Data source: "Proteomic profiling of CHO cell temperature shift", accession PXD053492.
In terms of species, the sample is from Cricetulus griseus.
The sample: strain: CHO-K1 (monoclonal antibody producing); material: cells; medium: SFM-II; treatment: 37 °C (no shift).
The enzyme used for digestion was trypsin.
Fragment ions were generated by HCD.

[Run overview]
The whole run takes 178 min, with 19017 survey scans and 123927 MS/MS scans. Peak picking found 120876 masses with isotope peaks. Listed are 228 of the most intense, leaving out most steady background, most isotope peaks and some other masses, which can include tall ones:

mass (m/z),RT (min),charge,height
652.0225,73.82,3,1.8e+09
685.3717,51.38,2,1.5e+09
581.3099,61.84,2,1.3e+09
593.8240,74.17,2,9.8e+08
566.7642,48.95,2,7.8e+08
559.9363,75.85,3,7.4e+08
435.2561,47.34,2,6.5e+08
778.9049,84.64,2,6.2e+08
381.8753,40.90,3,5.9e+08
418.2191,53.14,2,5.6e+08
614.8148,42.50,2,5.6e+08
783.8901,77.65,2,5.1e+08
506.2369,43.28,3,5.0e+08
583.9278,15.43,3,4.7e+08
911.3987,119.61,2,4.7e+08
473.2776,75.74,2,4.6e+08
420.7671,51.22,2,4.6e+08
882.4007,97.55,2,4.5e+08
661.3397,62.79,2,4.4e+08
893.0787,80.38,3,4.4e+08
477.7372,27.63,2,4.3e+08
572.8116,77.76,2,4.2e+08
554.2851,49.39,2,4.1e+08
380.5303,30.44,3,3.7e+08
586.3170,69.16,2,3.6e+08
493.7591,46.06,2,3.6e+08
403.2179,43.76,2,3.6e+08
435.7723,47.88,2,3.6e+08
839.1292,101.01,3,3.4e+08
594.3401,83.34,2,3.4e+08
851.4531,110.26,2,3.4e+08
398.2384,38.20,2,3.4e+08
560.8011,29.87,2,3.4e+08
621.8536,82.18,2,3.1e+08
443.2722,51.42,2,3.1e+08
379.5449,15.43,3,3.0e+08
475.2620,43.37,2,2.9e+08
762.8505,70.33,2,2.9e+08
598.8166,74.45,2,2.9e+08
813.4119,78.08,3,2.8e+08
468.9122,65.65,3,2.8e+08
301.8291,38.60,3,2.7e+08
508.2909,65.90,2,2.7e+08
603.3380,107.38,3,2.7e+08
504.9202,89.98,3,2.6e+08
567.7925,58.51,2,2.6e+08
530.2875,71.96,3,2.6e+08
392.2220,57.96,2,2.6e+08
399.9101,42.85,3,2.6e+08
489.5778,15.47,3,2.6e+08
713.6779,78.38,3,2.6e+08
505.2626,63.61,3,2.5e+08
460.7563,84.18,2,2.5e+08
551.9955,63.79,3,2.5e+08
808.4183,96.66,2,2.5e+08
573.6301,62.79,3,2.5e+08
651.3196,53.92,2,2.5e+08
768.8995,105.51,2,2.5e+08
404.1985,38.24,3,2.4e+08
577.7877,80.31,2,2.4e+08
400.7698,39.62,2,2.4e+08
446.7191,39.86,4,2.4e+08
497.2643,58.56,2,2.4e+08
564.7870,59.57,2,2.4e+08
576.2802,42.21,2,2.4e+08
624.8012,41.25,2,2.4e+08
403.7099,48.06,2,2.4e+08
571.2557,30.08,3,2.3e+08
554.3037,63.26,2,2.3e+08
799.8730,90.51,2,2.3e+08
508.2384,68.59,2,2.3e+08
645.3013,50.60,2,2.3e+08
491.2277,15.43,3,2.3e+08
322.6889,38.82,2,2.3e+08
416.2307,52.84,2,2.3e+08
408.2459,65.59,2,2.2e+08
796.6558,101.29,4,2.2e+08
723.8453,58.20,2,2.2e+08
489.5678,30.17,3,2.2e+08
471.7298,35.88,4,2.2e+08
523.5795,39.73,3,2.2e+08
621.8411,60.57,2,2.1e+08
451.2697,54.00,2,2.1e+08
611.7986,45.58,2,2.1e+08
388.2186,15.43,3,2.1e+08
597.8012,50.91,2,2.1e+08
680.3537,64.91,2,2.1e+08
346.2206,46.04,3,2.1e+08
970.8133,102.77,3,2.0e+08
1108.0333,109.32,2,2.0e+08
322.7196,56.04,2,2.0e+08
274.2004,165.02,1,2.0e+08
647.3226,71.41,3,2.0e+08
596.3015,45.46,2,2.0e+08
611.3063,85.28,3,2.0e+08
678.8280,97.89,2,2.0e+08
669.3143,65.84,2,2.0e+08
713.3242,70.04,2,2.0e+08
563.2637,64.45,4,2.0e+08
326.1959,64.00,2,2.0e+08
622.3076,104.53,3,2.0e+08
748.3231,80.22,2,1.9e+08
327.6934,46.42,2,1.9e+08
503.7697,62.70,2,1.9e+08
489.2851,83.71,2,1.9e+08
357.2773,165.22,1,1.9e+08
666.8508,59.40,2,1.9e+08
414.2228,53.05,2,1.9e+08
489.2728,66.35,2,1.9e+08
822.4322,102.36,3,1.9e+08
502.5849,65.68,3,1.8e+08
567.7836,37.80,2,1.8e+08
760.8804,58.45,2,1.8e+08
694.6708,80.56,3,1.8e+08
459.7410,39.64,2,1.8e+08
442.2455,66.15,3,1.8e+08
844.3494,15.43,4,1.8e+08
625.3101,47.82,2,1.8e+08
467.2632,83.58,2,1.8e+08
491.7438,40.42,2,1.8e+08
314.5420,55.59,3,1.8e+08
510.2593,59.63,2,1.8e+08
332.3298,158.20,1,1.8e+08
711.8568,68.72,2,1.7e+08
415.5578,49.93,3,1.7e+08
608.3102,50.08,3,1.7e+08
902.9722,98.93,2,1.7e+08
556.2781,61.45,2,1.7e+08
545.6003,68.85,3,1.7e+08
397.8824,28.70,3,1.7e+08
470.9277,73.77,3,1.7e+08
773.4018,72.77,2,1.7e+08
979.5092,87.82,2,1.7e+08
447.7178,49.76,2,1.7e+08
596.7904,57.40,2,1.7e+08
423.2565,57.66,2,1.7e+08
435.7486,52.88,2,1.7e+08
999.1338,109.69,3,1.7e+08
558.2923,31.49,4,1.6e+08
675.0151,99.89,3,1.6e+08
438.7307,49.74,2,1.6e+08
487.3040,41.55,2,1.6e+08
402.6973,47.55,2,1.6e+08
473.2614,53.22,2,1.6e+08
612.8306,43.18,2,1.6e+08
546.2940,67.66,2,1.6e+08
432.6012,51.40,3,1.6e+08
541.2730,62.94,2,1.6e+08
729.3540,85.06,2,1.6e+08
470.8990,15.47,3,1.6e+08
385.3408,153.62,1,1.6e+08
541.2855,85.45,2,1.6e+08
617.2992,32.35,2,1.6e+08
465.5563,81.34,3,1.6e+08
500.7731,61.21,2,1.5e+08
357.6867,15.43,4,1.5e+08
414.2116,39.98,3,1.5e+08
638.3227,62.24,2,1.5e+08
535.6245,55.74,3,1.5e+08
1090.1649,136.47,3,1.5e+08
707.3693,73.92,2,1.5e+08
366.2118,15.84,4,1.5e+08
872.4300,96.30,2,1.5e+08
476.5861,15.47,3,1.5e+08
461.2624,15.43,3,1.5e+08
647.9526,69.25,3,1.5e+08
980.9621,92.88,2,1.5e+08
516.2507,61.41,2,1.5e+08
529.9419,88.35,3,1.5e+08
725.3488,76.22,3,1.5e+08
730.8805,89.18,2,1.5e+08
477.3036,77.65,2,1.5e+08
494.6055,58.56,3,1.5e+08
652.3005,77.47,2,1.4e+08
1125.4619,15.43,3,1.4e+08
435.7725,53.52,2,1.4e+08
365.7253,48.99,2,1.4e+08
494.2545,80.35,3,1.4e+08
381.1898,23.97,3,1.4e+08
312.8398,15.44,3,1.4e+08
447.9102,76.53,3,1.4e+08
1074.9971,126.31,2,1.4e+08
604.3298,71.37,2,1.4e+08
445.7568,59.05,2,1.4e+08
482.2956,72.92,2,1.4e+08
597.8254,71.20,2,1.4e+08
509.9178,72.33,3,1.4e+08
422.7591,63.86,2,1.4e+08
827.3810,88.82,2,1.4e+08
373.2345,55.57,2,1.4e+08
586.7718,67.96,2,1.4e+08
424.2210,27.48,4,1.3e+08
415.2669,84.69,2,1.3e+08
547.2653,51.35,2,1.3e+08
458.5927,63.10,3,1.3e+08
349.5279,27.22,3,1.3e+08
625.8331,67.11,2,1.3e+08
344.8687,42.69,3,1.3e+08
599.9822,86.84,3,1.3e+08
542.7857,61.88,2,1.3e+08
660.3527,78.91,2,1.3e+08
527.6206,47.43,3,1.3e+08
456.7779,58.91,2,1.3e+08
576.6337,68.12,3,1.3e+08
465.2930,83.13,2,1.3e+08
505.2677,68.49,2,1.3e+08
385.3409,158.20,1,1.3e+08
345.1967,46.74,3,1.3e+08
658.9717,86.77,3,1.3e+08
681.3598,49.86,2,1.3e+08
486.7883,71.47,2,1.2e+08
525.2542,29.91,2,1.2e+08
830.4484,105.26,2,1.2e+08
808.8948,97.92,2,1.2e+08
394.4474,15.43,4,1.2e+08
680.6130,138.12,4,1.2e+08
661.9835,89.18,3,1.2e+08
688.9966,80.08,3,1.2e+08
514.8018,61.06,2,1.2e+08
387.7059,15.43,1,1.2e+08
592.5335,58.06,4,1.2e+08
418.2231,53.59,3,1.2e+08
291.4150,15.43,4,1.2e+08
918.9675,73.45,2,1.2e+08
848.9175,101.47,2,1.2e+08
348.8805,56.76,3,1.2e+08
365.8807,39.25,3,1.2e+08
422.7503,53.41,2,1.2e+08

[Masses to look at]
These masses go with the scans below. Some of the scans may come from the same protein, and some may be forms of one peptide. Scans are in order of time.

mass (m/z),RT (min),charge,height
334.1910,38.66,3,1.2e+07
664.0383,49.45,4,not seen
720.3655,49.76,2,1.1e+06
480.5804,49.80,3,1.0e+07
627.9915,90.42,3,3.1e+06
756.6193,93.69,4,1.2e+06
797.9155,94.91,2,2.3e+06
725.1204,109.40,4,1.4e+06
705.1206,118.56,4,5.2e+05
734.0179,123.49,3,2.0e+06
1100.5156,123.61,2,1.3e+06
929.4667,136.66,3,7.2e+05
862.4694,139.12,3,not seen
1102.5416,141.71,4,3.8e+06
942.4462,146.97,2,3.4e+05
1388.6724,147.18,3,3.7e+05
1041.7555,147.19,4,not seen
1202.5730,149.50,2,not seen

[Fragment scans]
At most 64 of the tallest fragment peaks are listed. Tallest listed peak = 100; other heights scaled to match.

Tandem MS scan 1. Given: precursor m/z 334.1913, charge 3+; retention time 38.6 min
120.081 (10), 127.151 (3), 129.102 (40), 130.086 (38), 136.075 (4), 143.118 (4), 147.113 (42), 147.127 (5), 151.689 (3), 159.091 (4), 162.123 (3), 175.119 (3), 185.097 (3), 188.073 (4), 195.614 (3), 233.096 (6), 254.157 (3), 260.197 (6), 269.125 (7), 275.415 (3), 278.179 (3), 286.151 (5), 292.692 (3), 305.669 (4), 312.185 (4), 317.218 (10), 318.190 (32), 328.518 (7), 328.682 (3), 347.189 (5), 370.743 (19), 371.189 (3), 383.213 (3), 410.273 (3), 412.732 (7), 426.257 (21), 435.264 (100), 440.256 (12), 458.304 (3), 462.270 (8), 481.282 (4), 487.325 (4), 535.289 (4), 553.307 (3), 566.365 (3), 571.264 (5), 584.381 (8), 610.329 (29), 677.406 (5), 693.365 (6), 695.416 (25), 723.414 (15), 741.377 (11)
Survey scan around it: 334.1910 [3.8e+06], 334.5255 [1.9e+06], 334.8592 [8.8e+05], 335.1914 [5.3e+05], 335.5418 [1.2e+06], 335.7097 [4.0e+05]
Labelled peaks:
  129.10 y1-H2O
  130.09 y1-NH3
  147.11 y1
  233.10 a2
  260.20 y2
  286.15 internal ER
  292.69 y6(2+)
  317.22 y3
  328.52 prec-NH3(3+)
  370.74 y7(2+)
  371.19 b7(2+)
  426.26 y8-H2O(2+)
  435.26 y8(2+)
  487.33 y5
  571.26 b5
  584.38 y6
  741.38 b7
Top hit: MERPGLGIK (99%)
Source protein: Inositol-3-phosphate synthase 1 (Isyna1, A0A061IMX3)

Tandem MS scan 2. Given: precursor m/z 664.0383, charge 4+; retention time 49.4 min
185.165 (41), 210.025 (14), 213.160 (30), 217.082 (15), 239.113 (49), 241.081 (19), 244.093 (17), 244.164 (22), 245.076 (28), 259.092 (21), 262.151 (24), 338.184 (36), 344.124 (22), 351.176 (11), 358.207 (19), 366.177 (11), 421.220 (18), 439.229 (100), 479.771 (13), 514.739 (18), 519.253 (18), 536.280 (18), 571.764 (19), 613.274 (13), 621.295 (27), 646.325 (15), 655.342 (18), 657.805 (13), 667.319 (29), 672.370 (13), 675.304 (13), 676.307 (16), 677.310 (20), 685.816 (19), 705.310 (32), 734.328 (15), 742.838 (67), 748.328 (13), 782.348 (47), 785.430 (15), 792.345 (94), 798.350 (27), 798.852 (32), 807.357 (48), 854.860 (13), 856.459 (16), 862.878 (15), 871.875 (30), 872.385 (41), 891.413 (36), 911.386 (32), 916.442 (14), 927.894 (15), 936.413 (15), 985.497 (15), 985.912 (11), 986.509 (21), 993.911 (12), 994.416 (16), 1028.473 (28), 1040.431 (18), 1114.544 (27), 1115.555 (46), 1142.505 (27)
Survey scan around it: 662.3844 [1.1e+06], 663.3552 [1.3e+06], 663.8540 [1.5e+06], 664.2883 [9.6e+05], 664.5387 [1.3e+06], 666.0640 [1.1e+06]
Labelled peaks:
  217.08 internal ES
  239.11 b2
  241.08 internal EE-H2O
  244.09 internal EN
  245.08 internal DE
  259.09 internal EE
  262.15 y2
  338.18 b3
  344.12 internal PMD
  351.18 internal VNH
  421.22 b4-H2O
  439.23 b4
  514.74 y9(2+)
  519.25 y4
  536.28 b5
  571.76 y10(2+)
  621.30 y11(2+)
  667.32 b6
  685.82 y12(2+)
  705.31 y6
  734.33 y13-NH3(2+)
  742.84 y13(2+)
  782.35 b7
  792.35 y7
  798.35 y14-H2O(2+)
  798.85 y14-NH3(2+)
  807.36 y14(2+)
  862.88 y15-H2O(2+)
  871.88 y15(2+)
  872.39 y15(2+) isotope
  891.41 y8
  911.39 b8
  927.89 y16-NH3(2+)
  993.91 y17(2+)
  994.42 b18-H2O(2+)
  1028.47 y9
  1040.43 b9
  1142.51 y10
Top hit: THVTPMDEEENEVNHVSGEQESR (99%)
Source protein: WD repeat-containing protein 48 (H671_4g11824, A0A061I8X4)

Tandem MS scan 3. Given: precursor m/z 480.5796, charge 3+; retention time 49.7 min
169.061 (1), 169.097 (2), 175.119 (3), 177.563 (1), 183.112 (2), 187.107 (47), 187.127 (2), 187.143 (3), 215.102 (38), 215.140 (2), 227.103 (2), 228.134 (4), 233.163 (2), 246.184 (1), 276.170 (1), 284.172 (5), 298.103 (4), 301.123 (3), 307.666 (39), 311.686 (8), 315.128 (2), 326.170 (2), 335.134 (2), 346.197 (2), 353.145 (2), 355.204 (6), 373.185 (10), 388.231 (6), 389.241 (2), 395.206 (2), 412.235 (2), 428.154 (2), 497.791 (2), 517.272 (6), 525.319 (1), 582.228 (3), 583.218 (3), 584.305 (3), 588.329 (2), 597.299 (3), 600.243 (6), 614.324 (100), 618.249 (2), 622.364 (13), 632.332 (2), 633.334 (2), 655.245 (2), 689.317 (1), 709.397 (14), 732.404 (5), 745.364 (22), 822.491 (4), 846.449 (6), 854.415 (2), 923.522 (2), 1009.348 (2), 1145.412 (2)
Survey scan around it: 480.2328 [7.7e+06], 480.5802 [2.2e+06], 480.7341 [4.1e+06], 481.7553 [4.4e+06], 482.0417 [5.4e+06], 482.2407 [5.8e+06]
Labelled peaks:
  169.06 b2-NH3
  284.17 y2
  298.10 b3-NH3
  311.69 y5(2+)
  315.13 b3
  346.20 y6-H2O(2+)
  355.20 y6(2+)
  395.21 y3-NH3
  412.24 y3
  428.15 b4-H2O
  497.79 y9(2+)
  525.32 y4
  600.24 b6-H2O
  618.25 b6
  622.36 y5
  709.40 y6
  822.49 y7
  923.52 y8
Top hit: QGEMATISPLQHK (99%)
Source protein: Inositol-3-phosphate synthase 1 (Isyna1, A0A061IMX3)
Further peaks fit a co-eluting peptide: DVMPEVNR (2+), giving y1 175.12, b2 215.10, y3 388.23, y4 517.27, y5 614.32, y6 745.36

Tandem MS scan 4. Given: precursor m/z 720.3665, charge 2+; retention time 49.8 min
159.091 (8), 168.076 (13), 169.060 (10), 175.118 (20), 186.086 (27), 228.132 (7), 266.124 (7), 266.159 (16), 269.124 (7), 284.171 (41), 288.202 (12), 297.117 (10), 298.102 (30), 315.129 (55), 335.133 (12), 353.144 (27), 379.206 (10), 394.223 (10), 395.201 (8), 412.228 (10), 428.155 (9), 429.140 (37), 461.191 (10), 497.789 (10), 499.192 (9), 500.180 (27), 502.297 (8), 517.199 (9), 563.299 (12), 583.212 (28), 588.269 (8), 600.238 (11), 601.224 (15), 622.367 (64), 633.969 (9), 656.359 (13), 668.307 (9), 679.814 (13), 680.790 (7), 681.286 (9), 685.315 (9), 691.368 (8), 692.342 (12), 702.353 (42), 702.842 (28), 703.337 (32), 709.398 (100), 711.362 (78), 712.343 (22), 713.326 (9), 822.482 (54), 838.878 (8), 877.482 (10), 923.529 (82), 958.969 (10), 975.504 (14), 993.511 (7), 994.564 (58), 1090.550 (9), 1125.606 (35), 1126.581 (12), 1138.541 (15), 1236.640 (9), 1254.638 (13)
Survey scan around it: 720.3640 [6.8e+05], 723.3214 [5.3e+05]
The same neutral mass as scan 3, in a different charge state and at about the same time. Recurring here: that scan's b3, y2, y3, y5, y6, y7, y8 and y9(2+).
Labelled peaks:
  168.08 b2-H2O
  169.06 b2-NH3
  186.09 b2
  266.12 internal QH
  266.16 y2-H2O
  284.17 y2
  297.12 b3-H2O
  298.10 b3-NH3
  315.13 b3
  379.21 internal LQH
  395.20 y3-NH3
  412.23 y3
  428.16 b4-H2O
  429.14 b4-NH3
  497.79 y9(2+)
  499.19 b5-H2O
  500.18 b5-NH3
  600.24 b6-H2O
  601.22 b6-NH3
  622.37 y5
  709.40 y6
  711.36 prec-H2O(2+)
  713.33 b7-H2O
  822.48 y7
  923.53 y8
  994.56 y9
  1125.61 y10
  1236.64 y11-H2O
  1254.64 y11
Top hit: QGEMATISPLQHK (99%)
Source protein: Inositol-3-phosphate synthase 1 (Isyna1, A0A061IMX3)

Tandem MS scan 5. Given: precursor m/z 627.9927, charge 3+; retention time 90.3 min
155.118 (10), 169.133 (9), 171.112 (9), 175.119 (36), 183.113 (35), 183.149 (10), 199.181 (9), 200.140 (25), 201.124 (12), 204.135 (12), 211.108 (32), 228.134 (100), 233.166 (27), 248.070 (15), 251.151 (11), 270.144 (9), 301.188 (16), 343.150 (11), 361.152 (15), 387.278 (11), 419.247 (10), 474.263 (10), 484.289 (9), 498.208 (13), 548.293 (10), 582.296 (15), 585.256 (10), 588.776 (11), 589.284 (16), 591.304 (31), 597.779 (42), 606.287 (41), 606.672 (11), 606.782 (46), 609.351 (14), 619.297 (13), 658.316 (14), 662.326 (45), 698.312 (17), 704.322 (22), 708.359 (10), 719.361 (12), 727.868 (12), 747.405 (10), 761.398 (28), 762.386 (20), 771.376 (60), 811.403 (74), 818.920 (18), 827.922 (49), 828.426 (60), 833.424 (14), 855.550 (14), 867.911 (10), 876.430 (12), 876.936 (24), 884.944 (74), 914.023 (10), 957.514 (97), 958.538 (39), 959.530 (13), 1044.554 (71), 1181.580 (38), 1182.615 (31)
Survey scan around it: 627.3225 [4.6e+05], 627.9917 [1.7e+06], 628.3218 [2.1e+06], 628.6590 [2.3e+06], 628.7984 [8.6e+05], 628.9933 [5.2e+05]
Labelled peaks:
  175.12 y1
  183.11 internal LS-H2O
  200.14 a2
  201.12 internal LS
  211.11 b2-NH3
  228.13 b2
  248.07 internal SC[Carbamidomethyl]
  251.15 internal IH
  361.15 internal LSC[Carbamidomethyl]
  419.25 y3
  548.29 y4
  582.30 y10-H2O(2+)
  591.30 y10(2+)
  662.33 y5
  719.36 y12-NH3(2+)
  727.87 y12(2+)
  761.40 y6
  762.39 y13-H2O(2+)
  771.38 y13(2+)
  818.92 y14-H2O(2+)
  827.92 y14(2+)
  828.43 y14(2+) isotope
  876.43 y15-NH3(2+)
  876.94 y15-NH3(2+) isotope
  884.94 y15(2+)
  957.51 y8
  1044.55 y9
Top hit: LNLSC[Carbamidomethyl]IHSPVVNELMR (99%)
Source protein: Nucleolar protein 58 (Nop58, A0A8C2MFF6)

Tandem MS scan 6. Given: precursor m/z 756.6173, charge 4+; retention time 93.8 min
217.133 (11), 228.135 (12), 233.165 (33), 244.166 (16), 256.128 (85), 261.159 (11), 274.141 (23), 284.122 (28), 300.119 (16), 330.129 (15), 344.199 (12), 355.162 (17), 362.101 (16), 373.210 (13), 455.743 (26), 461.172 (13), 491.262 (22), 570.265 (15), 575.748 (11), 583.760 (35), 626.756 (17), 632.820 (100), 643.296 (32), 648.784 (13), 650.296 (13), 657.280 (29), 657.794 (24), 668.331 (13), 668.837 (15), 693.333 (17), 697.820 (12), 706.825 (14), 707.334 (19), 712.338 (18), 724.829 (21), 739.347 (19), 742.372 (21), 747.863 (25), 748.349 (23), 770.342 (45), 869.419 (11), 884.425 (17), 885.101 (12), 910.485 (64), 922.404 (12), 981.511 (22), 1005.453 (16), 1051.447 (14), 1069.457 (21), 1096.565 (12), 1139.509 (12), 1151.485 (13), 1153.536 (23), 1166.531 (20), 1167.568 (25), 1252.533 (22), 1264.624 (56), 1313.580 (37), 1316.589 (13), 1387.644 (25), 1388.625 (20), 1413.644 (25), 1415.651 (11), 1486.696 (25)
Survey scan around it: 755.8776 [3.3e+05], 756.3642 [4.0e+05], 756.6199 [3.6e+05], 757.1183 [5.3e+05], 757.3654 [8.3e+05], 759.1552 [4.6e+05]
Labelled peaks:
  256.13 b3-H2O
  274.14 b3
  284.12 internal PGE
  330.13 internal VDD
  355.16 internal APGE
  362.10 internal DDM
  373.21 b4
  455.74 y8(2+)
  461.17 internal VDDM
  491.26 y9(2+)
  632.82 y12(2+)
  650.30 b12(2+)
  668.33 y13(2+)
  668.84 y13(2+) isotope
  697.82 b13-H2O(2+)
  706.83 b13(2+)
  884.43 y24(3+)
  910.49 y8
  981.51 y9
  1167.57 y11
  1264.62 y12
Top hit: SSVVDDMVQSNHILYAPGEAPDHCVVIK (90%)
Source protein: Inositol-3-phosphate synthase 1 (Isyna1, A0A061IMX3)

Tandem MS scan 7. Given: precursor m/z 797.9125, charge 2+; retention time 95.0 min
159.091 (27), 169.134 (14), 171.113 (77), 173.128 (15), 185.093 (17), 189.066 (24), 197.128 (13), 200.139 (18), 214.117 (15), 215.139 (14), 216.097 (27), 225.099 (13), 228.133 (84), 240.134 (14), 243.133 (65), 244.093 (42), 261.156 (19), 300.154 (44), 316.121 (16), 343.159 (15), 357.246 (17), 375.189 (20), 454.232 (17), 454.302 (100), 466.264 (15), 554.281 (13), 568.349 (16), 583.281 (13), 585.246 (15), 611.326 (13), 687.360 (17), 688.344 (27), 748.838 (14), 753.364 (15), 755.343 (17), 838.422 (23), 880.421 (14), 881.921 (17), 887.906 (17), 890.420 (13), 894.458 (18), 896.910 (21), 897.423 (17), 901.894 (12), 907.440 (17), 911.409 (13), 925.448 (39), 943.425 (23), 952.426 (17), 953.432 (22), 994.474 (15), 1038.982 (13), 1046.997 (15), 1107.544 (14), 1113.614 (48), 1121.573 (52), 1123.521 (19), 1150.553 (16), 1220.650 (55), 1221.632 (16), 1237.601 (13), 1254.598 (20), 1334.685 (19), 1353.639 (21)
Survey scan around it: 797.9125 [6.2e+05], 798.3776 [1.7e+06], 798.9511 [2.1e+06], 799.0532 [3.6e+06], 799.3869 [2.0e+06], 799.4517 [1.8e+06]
Labelled peaks:
  200.14 a2
  228.13 b2
  243.13 y2-H2O
  343.16 internal VNE
  375.19 y3
  454.23 b8-H2O(2+)
  838.42 b7
  894.46 y8
  907.44 b8-H2O
  925.45 b8
  1121.57 b10
  1150.55 y10-NH3
  1220.65 b11
  1237.60 y11-NH3
  1254.60 y11
  1334.69 b12
Top hit: LNLSC[Carbamidomethyl]IHSPVVNEL (99%)
Source protein: Nucleolar protein 58 (Nop58, A0A8C2MFF6)

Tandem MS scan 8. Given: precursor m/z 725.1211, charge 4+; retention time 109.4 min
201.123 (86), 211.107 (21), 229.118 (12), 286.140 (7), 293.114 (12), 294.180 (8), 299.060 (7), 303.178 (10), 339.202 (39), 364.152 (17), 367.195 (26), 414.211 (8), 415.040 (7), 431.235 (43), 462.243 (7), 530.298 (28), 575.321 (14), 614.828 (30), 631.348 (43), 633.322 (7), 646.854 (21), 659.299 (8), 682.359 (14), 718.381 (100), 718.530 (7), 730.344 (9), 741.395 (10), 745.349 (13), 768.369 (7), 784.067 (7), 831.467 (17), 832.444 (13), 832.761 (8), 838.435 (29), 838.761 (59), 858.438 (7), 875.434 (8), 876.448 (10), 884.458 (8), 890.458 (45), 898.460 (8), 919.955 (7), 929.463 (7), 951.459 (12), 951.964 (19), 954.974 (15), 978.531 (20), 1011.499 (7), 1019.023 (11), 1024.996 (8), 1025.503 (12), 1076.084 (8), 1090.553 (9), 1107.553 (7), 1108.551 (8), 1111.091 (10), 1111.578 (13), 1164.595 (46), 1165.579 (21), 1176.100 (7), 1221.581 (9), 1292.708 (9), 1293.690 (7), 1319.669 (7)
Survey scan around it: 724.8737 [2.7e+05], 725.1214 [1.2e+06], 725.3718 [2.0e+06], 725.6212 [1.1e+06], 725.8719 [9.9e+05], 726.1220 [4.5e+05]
Labelled peaks:
  201.12 a2
  211.11 b2-H2O
  229.12 b2
  286.14 b3
  293.11 internal YE
  303.18 y2
  364.15 internal YEA
  367.20 b4-H2O
  414.21 y3-NH3
  431.24 y3
  530.30 y4
  631.35 y5
  646.85 y11(2+)
  659.30 b6-H2O
  718.38 y6
  730.34 b7-H2O
  784.07 y20(3+)
  831.47 y7
  838.44 y21(3+)
  858.44 b15-H2O(2+)
  890.46 y23(3+)
  951.46 b17-H2O(2+)
  951.96 b17-NH3(2+)
  954.97 y16(2+)
  978.53 y8
  1019.02 y17(2+)
  1025.00 b18-H2O(2+)
  1025.50 b18-NH3(2+)
  1090.55 b19(2+)
  1111.09 y19(2+)
  1164.60 y10
  1292.71 y11
Top hit: EVGVYEALKDDSWLKGEFISTVQQR (99%)
Source protein: Malate dehydrogenase (Mdh1, G3HDQ2)

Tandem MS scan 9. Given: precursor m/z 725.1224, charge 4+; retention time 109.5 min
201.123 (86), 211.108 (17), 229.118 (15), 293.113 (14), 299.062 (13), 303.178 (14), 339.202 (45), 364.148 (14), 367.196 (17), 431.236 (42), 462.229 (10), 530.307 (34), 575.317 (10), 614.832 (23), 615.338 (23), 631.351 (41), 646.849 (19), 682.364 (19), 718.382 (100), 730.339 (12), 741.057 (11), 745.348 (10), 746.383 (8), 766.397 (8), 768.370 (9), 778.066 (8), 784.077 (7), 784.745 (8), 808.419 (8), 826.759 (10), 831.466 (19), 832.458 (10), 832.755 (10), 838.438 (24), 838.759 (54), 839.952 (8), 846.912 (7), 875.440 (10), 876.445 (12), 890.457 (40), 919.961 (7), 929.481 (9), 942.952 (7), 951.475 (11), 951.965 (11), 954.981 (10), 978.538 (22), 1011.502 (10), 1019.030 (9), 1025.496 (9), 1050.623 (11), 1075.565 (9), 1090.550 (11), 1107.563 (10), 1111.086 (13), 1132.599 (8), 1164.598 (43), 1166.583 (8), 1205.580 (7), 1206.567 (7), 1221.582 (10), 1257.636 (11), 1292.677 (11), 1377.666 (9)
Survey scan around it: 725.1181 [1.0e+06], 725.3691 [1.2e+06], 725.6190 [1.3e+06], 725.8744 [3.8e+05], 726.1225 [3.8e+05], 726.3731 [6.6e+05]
The same precursor as scan 8 and at about the same time. Shared peaks include scan 8's y10, y11(2+), y16(2+), y17(2+), y19(2+), y20(3+), y21(3+) and y23(3+).
Labelled peaks:
  201.12 a2
  211.11 b2-H2O
  229.12 b2
  293.11 internal YE
  303.18 y2
  364.15 internal YEA
  367.20 b4-H2O
  431.24 y3
  530.31 y4
  631.35 y5
  646.85 y11(2+)
  718.38 y6
  730.34 b7-H2O
  741.06 y19(3+)
  784.08 y20(3+)
  831.47 y7
  838.44 y21(3+)
  839.95 y14(2+)
  890.46 y23(3+)
  951.48 b17-H2O(2+)
  951.97 b17-NH3(2+)
  954.98 y16(2+)
  978.54 y8
  1019.03 y17(2+)
  1025.50 b18-NH3(2+)
  1075.57 y18(2+)
  1090.55 b19(2+)
  1107.56 y9
  1111.09 y19(2+)
  1164.60 y10
  1166.58 y20-H2O(2+)
  1292.68 y11
Top hit: EVGVYEALKDDSWLKGEFISTVQQR (99%)
Source protein: Malate dehydrogenase (Mdh1, G3HDQ2)

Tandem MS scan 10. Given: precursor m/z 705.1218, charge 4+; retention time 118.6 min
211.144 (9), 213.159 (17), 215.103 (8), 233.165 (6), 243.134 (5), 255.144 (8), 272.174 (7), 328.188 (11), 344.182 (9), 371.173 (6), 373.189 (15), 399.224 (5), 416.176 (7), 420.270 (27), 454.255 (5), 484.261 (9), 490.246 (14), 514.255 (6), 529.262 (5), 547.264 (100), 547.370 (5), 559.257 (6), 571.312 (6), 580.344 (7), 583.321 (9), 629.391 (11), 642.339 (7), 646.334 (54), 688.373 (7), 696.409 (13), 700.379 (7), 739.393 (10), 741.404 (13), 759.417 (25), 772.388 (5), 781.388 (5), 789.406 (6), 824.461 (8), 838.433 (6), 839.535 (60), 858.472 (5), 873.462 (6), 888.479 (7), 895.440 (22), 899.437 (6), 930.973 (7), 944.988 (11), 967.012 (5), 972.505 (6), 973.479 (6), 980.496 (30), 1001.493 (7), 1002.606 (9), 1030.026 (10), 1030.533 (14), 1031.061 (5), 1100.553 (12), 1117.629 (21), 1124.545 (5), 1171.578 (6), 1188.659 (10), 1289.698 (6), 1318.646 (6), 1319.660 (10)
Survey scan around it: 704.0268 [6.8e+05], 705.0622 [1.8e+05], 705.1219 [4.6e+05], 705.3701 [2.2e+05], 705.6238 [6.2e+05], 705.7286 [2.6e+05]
Labelled peaks:
  215.10 b2
  255.14 y2-NH3
  272.17 y2
  328.19 b3
  399.22 b4
  490.25 y4
  529.26 y5-H2O
  547.26 y5
  646.33 y6
  741.40 y7-H2O
  759.42 y7
  772.39 b14-H2O(2+)
  781.39 b14(2+)
  858.47 y8
  895.44 b16(2+)
  944.99 b17(2+)
  973.48 a9
  980.50 b18(2+)
  1001.49 b9
  1030.03 b19(2+)
  1030.53 b19(2+) isotope
  1100.55 b10
  1171.58 b11
  1318.65 b12
  1319.66 b12 isotope
Top hit: DVIATDKEEVAFKDLDVAVLVGSMPR (99%)
Source protein: Malate dehydrogenase (Mdh1, G3HDQ2)
Further peaks fit a co-eluting peptide: VLC[Carbamidomethyl]PIIQTADYPINLAAIK (3+), giving b2 213.16, b3 373.19, b6 696.41, y8 839.54, y10 1117.63, y11 1188.66

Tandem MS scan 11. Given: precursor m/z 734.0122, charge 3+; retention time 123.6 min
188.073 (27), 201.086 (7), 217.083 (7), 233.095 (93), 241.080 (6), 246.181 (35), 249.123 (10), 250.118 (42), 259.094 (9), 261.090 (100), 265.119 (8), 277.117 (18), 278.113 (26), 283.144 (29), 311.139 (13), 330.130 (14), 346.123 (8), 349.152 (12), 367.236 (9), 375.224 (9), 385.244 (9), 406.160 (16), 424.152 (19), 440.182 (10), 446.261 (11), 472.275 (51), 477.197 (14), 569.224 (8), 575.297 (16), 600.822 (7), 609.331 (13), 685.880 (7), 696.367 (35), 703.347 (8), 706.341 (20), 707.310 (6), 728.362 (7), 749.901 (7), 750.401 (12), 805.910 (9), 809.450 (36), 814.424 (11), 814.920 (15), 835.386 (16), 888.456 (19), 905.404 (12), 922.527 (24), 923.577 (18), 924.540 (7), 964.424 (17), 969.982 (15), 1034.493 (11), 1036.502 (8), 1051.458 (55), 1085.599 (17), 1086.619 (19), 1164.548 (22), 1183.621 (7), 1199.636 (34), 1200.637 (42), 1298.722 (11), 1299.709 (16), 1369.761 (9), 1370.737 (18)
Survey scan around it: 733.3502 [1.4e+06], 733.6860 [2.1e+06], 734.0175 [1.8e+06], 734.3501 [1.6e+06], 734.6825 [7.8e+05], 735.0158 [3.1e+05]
Labelled peaks:
  246.18 y2
  250.12 a2
  261.09 b2-NH3
  278.11 b2
  330.13 internal EAE
  346.12 internal SEE
  349.15 b3
  375.22 y3
  446.26 y4
  575.30 y5
  703.35 b7-H2O
  706.34 y6
  835.39 y7
  905.40 b9-H2O
  964.42 y8
  1034.49 y19-H2O(2+)
  1036.50 b10
  1051.46 y9
  1164.55 y10
Top hit: NYASATLSDLLSEEMEAEVK (99%)
Source protein: Nucleolar protein 58 (Nop58, A0A8C2MFF6)
Further peaks fit a co-eluting peptide: MEYFEEAVNYLLSHPEVK (3+), giving b3 424.15, y4 472.28, y5 609.33, y6 696.37, y7 809.45, y9 1085.60, y10 1199.64

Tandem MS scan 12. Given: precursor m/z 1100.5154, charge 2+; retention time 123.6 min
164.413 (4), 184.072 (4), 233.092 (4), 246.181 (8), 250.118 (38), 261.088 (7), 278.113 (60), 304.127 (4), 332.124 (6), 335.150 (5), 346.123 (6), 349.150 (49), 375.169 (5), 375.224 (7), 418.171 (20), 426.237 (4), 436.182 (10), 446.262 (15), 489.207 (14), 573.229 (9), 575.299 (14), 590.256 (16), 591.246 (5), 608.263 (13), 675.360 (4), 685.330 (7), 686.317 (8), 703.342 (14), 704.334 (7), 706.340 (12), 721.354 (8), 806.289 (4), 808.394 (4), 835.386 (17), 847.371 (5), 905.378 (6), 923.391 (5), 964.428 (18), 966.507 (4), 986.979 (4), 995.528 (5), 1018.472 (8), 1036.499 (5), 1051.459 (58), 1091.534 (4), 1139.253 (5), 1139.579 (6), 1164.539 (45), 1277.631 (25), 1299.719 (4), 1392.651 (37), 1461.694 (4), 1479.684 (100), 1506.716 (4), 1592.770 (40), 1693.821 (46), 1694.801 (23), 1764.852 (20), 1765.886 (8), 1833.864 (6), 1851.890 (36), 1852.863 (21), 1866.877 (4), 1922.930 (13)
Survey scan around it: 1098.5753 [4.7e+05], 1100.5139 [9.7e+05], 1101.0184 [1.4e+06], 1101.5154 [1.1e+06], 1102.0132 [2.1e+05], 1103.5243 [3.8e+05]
Same neutral mass as scan 11, at another charge and at about the same time. Shared peaks include scan 11's y3, y4, y5, y6, y7, y8, y9 and y10.
Labelled peaks:
  246.18 y2
  250.12 a2
  261.09 b2-NH3
  278.11 b2
  332.12 b3-NH3
  346.12 internal SEE
  349.15 b3
  375.22 y3
  418.17 b4-H2O
  436.18 b4
  446.26 y4
  489.21 b5-H2O
  575.30 y5
  590.26 b6-H2O
  591.25 b6-NH3
  608.26 b6
  703.34 b7-H2O
  704.33 b7-NH3
  706.34 y6
  721.35 b7
  808.39 b8
  835.39 y7
  964.43 y8
  1018.47 b10-H2O
  1036.50 b10
  1051.46 y9
  1164.54 y10
  1277.63 y11
  1392.65 y12
  1461.69 y13-H2O
  1479.68 y13
  1592.77 y14
  1693.82 y15
  1764.85 y16
  1833.86 y17-H2O
  1851.89 y17
  1922.93 y18
Top hit: NYASATLSDLLSEEMEAEVK (99%)
Source protein: Nucleolar protein 58 (Nop58, A0A8C2MFF6)

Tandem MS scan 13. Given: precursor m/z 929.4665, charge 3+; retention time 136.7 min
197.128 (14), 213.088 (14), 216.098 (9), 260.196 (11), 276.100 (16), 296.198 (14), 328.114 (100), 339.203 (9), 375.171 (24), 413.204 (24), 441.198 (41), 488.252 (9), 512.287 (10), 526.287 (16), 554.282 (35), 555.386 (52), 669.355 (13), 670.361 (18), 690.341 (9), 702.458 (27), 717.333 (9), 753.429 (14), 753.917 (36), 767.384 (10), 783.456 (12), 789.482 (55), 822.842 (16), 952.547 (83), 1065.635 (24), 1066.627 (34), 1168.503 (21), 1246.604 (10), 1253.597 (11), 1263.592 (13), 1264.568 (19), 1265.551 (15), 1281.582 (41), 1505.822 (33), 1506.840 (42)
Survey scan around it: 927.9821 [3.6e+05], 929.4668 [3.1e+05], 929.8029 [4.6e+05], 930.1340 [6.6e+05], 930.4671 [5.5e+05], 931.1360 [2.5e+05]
Labelled peaks:
  197.13 internal PV
  213.09 internal PD
  260.20 y2
  276.10 b3
  296.20 internal PVV
  328.11 internal PDD
  375.17 b4
  441.20 internal IPDD
  488.25 b5
  554.28 internal PDDLL
  555.39 y5
  702.46 y6
  789.48 y7
  952.55 y8
  1065.64 y9
  1168.50 b12
  1264.57 b13-NH3
  1281.58 b13
  1505.82 y13
Top hit: SMGVISDGNSYGIPDDLLYSFPVVIK (90%)
Source protein: Malate dehydrogenase (Mdh1, G3HDQ2)

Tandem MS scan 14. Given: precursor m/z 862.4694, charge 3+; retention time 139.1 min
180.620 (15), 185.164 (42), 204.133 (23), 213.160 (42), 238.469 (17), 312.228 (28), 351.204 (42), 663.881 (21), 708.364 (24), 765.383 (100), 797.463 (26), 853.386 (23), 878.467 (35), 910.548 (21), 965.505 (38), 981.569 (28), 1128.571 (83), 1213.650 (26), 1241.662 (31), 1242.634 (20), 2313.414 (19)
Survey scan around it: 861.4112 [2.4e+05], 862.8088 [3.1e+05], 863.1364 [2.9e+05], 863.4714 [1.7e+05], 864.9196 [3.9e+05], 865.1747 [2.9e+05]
Labelled peaks:
  185.16 a2
  204.13 y2
  213.16 b2
  312.23 b3
  351.20 y3
  708.36 y7
  765.38 y8
  797.46 b9
  878.47 y9
  910.55 b10
  965.51 y10
  981.57 b11
  1128.57 y11
  1213.65 b13-H2O
  1241.66 y12
Top hit: VLVTGAAGQIAYSLLYSIGNGSVFGK (99%)
Source protein: Malate dehydrogenase (Mdh1, G3HDQ2)

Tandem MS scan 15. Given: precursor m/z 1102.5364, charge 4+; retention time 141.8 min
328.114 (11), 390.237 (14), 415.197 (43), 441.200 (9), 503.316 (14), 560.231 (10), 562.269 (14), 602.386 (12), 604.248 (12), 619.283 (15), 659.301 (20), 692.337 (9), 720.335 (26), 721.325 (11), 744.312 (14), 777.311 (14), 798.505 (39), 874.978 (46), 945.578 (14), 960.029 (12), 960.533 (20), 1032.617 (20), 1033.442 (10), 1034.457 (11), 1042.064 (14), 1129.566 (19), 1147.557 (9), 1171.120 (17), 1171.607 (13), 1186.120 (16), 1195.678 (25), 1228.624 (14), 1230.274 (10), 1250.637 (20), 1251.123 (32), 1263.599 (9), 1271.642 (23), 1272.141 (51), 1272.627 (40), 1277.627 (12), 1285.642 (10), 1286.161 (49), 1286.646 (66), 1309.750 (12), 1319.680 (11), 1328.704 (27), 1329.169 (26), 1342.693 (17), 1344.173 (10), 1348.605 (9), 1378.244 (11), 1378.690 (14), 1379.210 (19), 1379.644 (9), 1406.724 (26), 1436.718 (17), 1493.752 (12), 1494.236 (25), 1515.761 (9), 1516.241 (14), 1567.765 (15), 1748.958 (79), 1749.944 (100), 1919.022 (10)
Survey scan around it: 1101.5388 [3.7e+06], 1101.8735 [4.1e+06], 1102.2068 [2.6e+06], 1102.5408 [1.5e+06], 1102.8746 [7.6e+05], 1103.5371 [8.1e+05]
Labelled peaks:
  328.11 internal PDD
  390.24 y3
  415.20 b3
  441.20 internal IPDD
  503.32 y4
  560.23 internal PEGEF
  562.27 b4
  602.39 y5
  619.28 b5
  659.30 internal PEGEFV
  692.34 a6
  720.34 b6
  798.51 y7
  874.98 y15(2+)
  945.58 y8
  960.03 y17(2+)
  960.53 y17(2+) isotope
  1032.62 y9
  1195.68 y10
  1271.64 y23(2+)
  1272.14 y23(2+) isotope
  1319.68 y24-NH3(2+)
  1748.96 y15
  1919.02 y17
Top hit: DIWFGTPEGEFVSMGVISDGNSYGIPDDLLYSFPVVIKDK (90%)
Source protein: Malate dehydrogenase (Mdh1, G3HDQ2)

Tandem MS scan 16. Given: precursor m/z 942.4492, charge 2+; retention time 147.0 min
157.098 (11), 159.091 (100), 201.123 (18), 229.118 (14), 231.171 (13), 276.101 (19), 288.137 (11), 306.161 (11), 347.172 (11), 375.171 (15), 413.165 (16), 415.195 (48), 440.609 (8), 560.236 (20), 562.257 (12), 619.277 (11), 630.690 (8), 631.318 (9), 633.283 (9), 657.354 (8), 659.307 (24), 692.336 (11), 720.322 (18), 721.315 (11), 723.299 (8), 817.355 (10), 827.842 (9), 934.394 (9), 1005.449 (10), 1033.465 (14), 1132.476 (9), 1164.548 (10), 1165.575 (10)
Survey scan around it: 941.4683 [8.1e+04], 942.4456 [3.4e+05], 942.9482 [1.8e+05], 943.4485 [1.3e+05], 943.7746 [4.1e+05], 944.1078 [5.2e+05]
Against scan 15, this peptide measures about 2523.23 Da lighter. Recurring here: that scan's b3, b4, b5 and b6.
Labelled peaks:
  159.09 W immonium
  201.12 a2
  229.12 b2
  231.17 y2
  413.17 internal PEGE
  415.20 b3
  562.26 b4
  619.28 b5
  720.32 b6
  1132.48 b10
  1164.55 y11
Top hit: DIWFGTPEGEFVSMGVI (85%)
Source protein: Malate dehydrogenase (Mdh1, G3HDQ2)

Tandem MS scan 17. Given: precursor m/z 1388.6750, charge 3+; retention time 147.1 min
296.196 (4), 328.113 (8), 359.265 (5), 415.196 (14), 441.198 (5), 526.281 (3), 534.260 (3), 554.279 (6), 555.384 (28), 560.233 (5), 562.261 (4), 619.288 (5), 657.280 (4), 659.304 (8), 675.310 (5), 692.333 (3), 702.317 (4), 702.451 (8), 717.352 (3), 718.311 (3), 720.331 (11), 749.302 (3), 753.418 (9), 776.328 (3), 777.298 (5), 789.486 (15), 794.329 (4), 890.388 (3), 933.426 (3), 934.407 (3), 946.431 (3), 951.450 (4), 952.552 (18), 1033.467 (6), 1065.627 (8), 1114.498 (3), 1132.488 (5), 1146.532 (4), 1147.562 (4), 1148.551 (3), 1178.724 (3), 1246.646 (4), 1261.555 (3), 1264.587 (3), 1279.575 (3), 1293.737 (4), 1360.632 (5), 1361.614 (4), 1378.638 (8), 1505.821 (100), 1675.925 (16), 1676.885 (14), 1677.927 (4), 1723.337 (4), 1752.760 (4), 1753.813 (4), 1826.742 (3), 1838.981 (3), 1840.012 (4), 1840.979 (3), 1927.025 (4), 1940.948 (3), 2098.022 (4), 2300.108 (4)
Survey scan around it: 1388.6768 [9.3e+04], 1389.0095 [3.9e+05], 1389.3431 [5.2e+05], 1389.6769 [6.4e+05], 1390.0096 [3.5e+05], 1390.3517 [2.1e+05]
Relative to scan 15, the neutral mass is about 243.11 Da lighter. Shared peaks include scan 15's b3, b4, b5 and b6. Moved by the same mass: scan 15's y5 to 359.27 (y3 here), y7 to 555.38 (y5 here), y8 to 702.45 (y6 here), y9 to 789.49 (y7 here), y10 to 952.55 (y8 here).
Labelled peaks:
  296.20 internal PVV
  328.11 internal PDD
  359.27 y3
  415.20 b3
  441.20 internal IPDD
  554.28 internal PDDLL
  555.38 y5
  560.23 internal PEGEF
  562.26 b4
  619.29 b5
  659.30 internal PEGEFV
  692.33 a6
  702.32 b6-H2O
  702.45 y6
  720.33 b6
  753.42 y13(2+)
  789.49 y7
  946.43 b8
  952.55 y8
  1065.63 y9
  1114.50 b10-H2O
  1132.49 b10
  1178.72 y10
  1261.56 b11-H2O
  1279.58 b11
  1293.74 y11
  1360.63 b12-H2O
  1378.64 b12
  1505.82 y13
  1675.93 y15
  1752.76 b16
  1838.98 y16
Top hit: DIWFGTPEGEFVSMGVISDGNSYGIPDDLLYSFPVVIK (99%)
Source protein: Malate dehydrogenase (Mdh1, G3HDQ2)

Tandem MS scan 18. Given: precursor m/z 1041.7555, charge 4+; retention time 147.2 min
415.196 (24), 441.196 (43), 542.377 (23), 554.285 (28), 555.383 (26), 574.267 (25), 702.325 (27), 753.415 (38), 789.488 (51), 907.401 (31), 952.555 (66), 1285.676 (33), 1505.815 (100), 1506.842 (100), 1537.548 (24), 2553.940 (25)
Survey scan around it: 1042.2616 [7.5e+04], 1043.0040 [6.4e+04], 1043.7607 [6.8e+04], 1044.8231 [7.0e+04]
The same neutral mass as scan 17, in a different charge state and at about the same time. The peaks in common include scan 17's b3, y5, y7, y8, y13 and y13(2+).
Labelled peaks:
  415.20 b3
  441.20 internal IPDD
  555.38 y5
  702.33 b6-H2O
  753.42 y13(2+)
  789.49 y7
  952.56 y8
  1505.82 y13
Top hit: DIWFGTPEGEFVSMGVISDGNSYGIPDDLLYSFPVVIK (60%)
Source protein: Malate dehydrogenase (Mdh1, G3HDQ2), if the peptide is right

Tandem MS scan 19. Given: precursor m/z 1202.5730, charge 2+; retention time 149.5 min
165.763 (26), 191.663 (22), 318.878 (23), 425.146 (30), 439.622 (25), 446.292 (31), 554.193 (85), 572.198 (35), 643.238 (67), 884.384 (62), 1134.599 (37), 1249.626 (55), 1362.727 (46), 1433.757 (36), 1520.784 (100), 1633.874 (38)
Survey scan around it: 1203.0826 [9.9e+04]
Labelled peaks:
  425.15 b4-H2O
  446.29 y4
  554.19 b5-H2O
  572.20 b5
  643.24 b6
  884.38 b8
  1134.60 y10
  1249.63 y11
  1362.73 y12
  1433.76 y13
  1520.78 y14
  1633.87 y15
Top hit: C[Pyro-carbamidomethyl]TPTEAQLSAIDDLIESMSLVK (35%)
Source protein: X-ray repair cross-complementing protein 5 (H671_2g6393, A0A061IJV7), if the peptide is right

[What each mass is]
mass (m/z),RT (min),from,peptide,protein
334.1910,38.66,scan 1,MERPGLGIK,Isyna1
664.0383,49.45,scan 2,THVTPMDEEENEVNHVSGEQESR,WD repeat-containing protein 48 (A0A061I8X4)
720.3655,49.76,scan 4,QGEMATISPLQHK,Isyna1
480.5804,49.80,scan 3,QGEMATISPLQHK,Isyna1
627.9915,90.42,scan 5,LNLSC[Carbamidomethyl]IHSPVVNELMR,Nop58
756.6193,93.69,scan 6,SSVVDDMVQSNHILYAPGEAPDHCVVIK,Isyna1
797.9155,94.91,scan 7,LNLSC[Carbamidomethyl]IHSPVVNEL,Nop58
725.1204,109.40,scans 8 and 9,EVGVYEALKDDSWLKGEFISTVQQR,Mdh1
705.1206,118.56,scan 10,DVIATDKEEVAFKDLDVAVLVGSMPR,Mdh1
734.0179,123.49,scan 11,NYASATLSDLLSEEMEAEVK,Nop58
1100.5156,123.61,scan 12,NYASATLSDLLSEEMEAEVK,Nop58
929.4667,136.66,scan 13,SMGVISDGNSYGIPDDLLYSFPVVIK,Mdh1
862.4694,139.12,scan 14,VLVTGAAGQIAYSLLYSIGNGSVFGK,Mdh1
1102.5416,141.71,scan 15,DIWFGTPEGEFVSMGVISDGNSYGIPDDLLYSFPVVIKDK,Mdh1
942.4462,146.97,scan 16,DIWFGTPEGEFVSMGVI,Mdh1
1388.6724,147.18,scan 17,DIWFGTPEGEFVSMGVISDGNSYGIPDDLLYSFPVVIK,Mdh1
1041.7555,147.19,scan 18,DIWFGTPEGEFVSMGVISDGNSYGIPDDLLYSFPVVIK (uncertain),"Mdh1, if the peptide is right"
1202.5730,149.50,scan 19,C[Pyro-carbamidomethyl]TPTEAQLSAIDDLIESMSLVK (only a guess),"X-ray repair cross-complementing protein 5 (A0A061IJV7), if the peptide is right"

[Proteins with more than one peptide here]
- Scans 1, 3, 4 and 6: 3 peptides of Inositol-3-phosphate synthase 1 (Isyna1, A0A061IMX3). These scans cover residues 357-384 and 508-529 of its 558 residues.
- Scans 5, 7, 11 and 12: 3 peptides of Nucleolar protein 58 (Nop58, A0A8C2MFF6). These scans cover residues 102-117 and 216-235 of its 538 residues.
- Scans 8, 9, 10, 13, 14, 15, 16 and 17: 7 peptides of Malate dehydrogenase (Mdh1, G3HDQ2). These scans cover residues 7-32, 67-92, 206-230 and 256-295 of its 334 residues. Scan 18 may belong here too.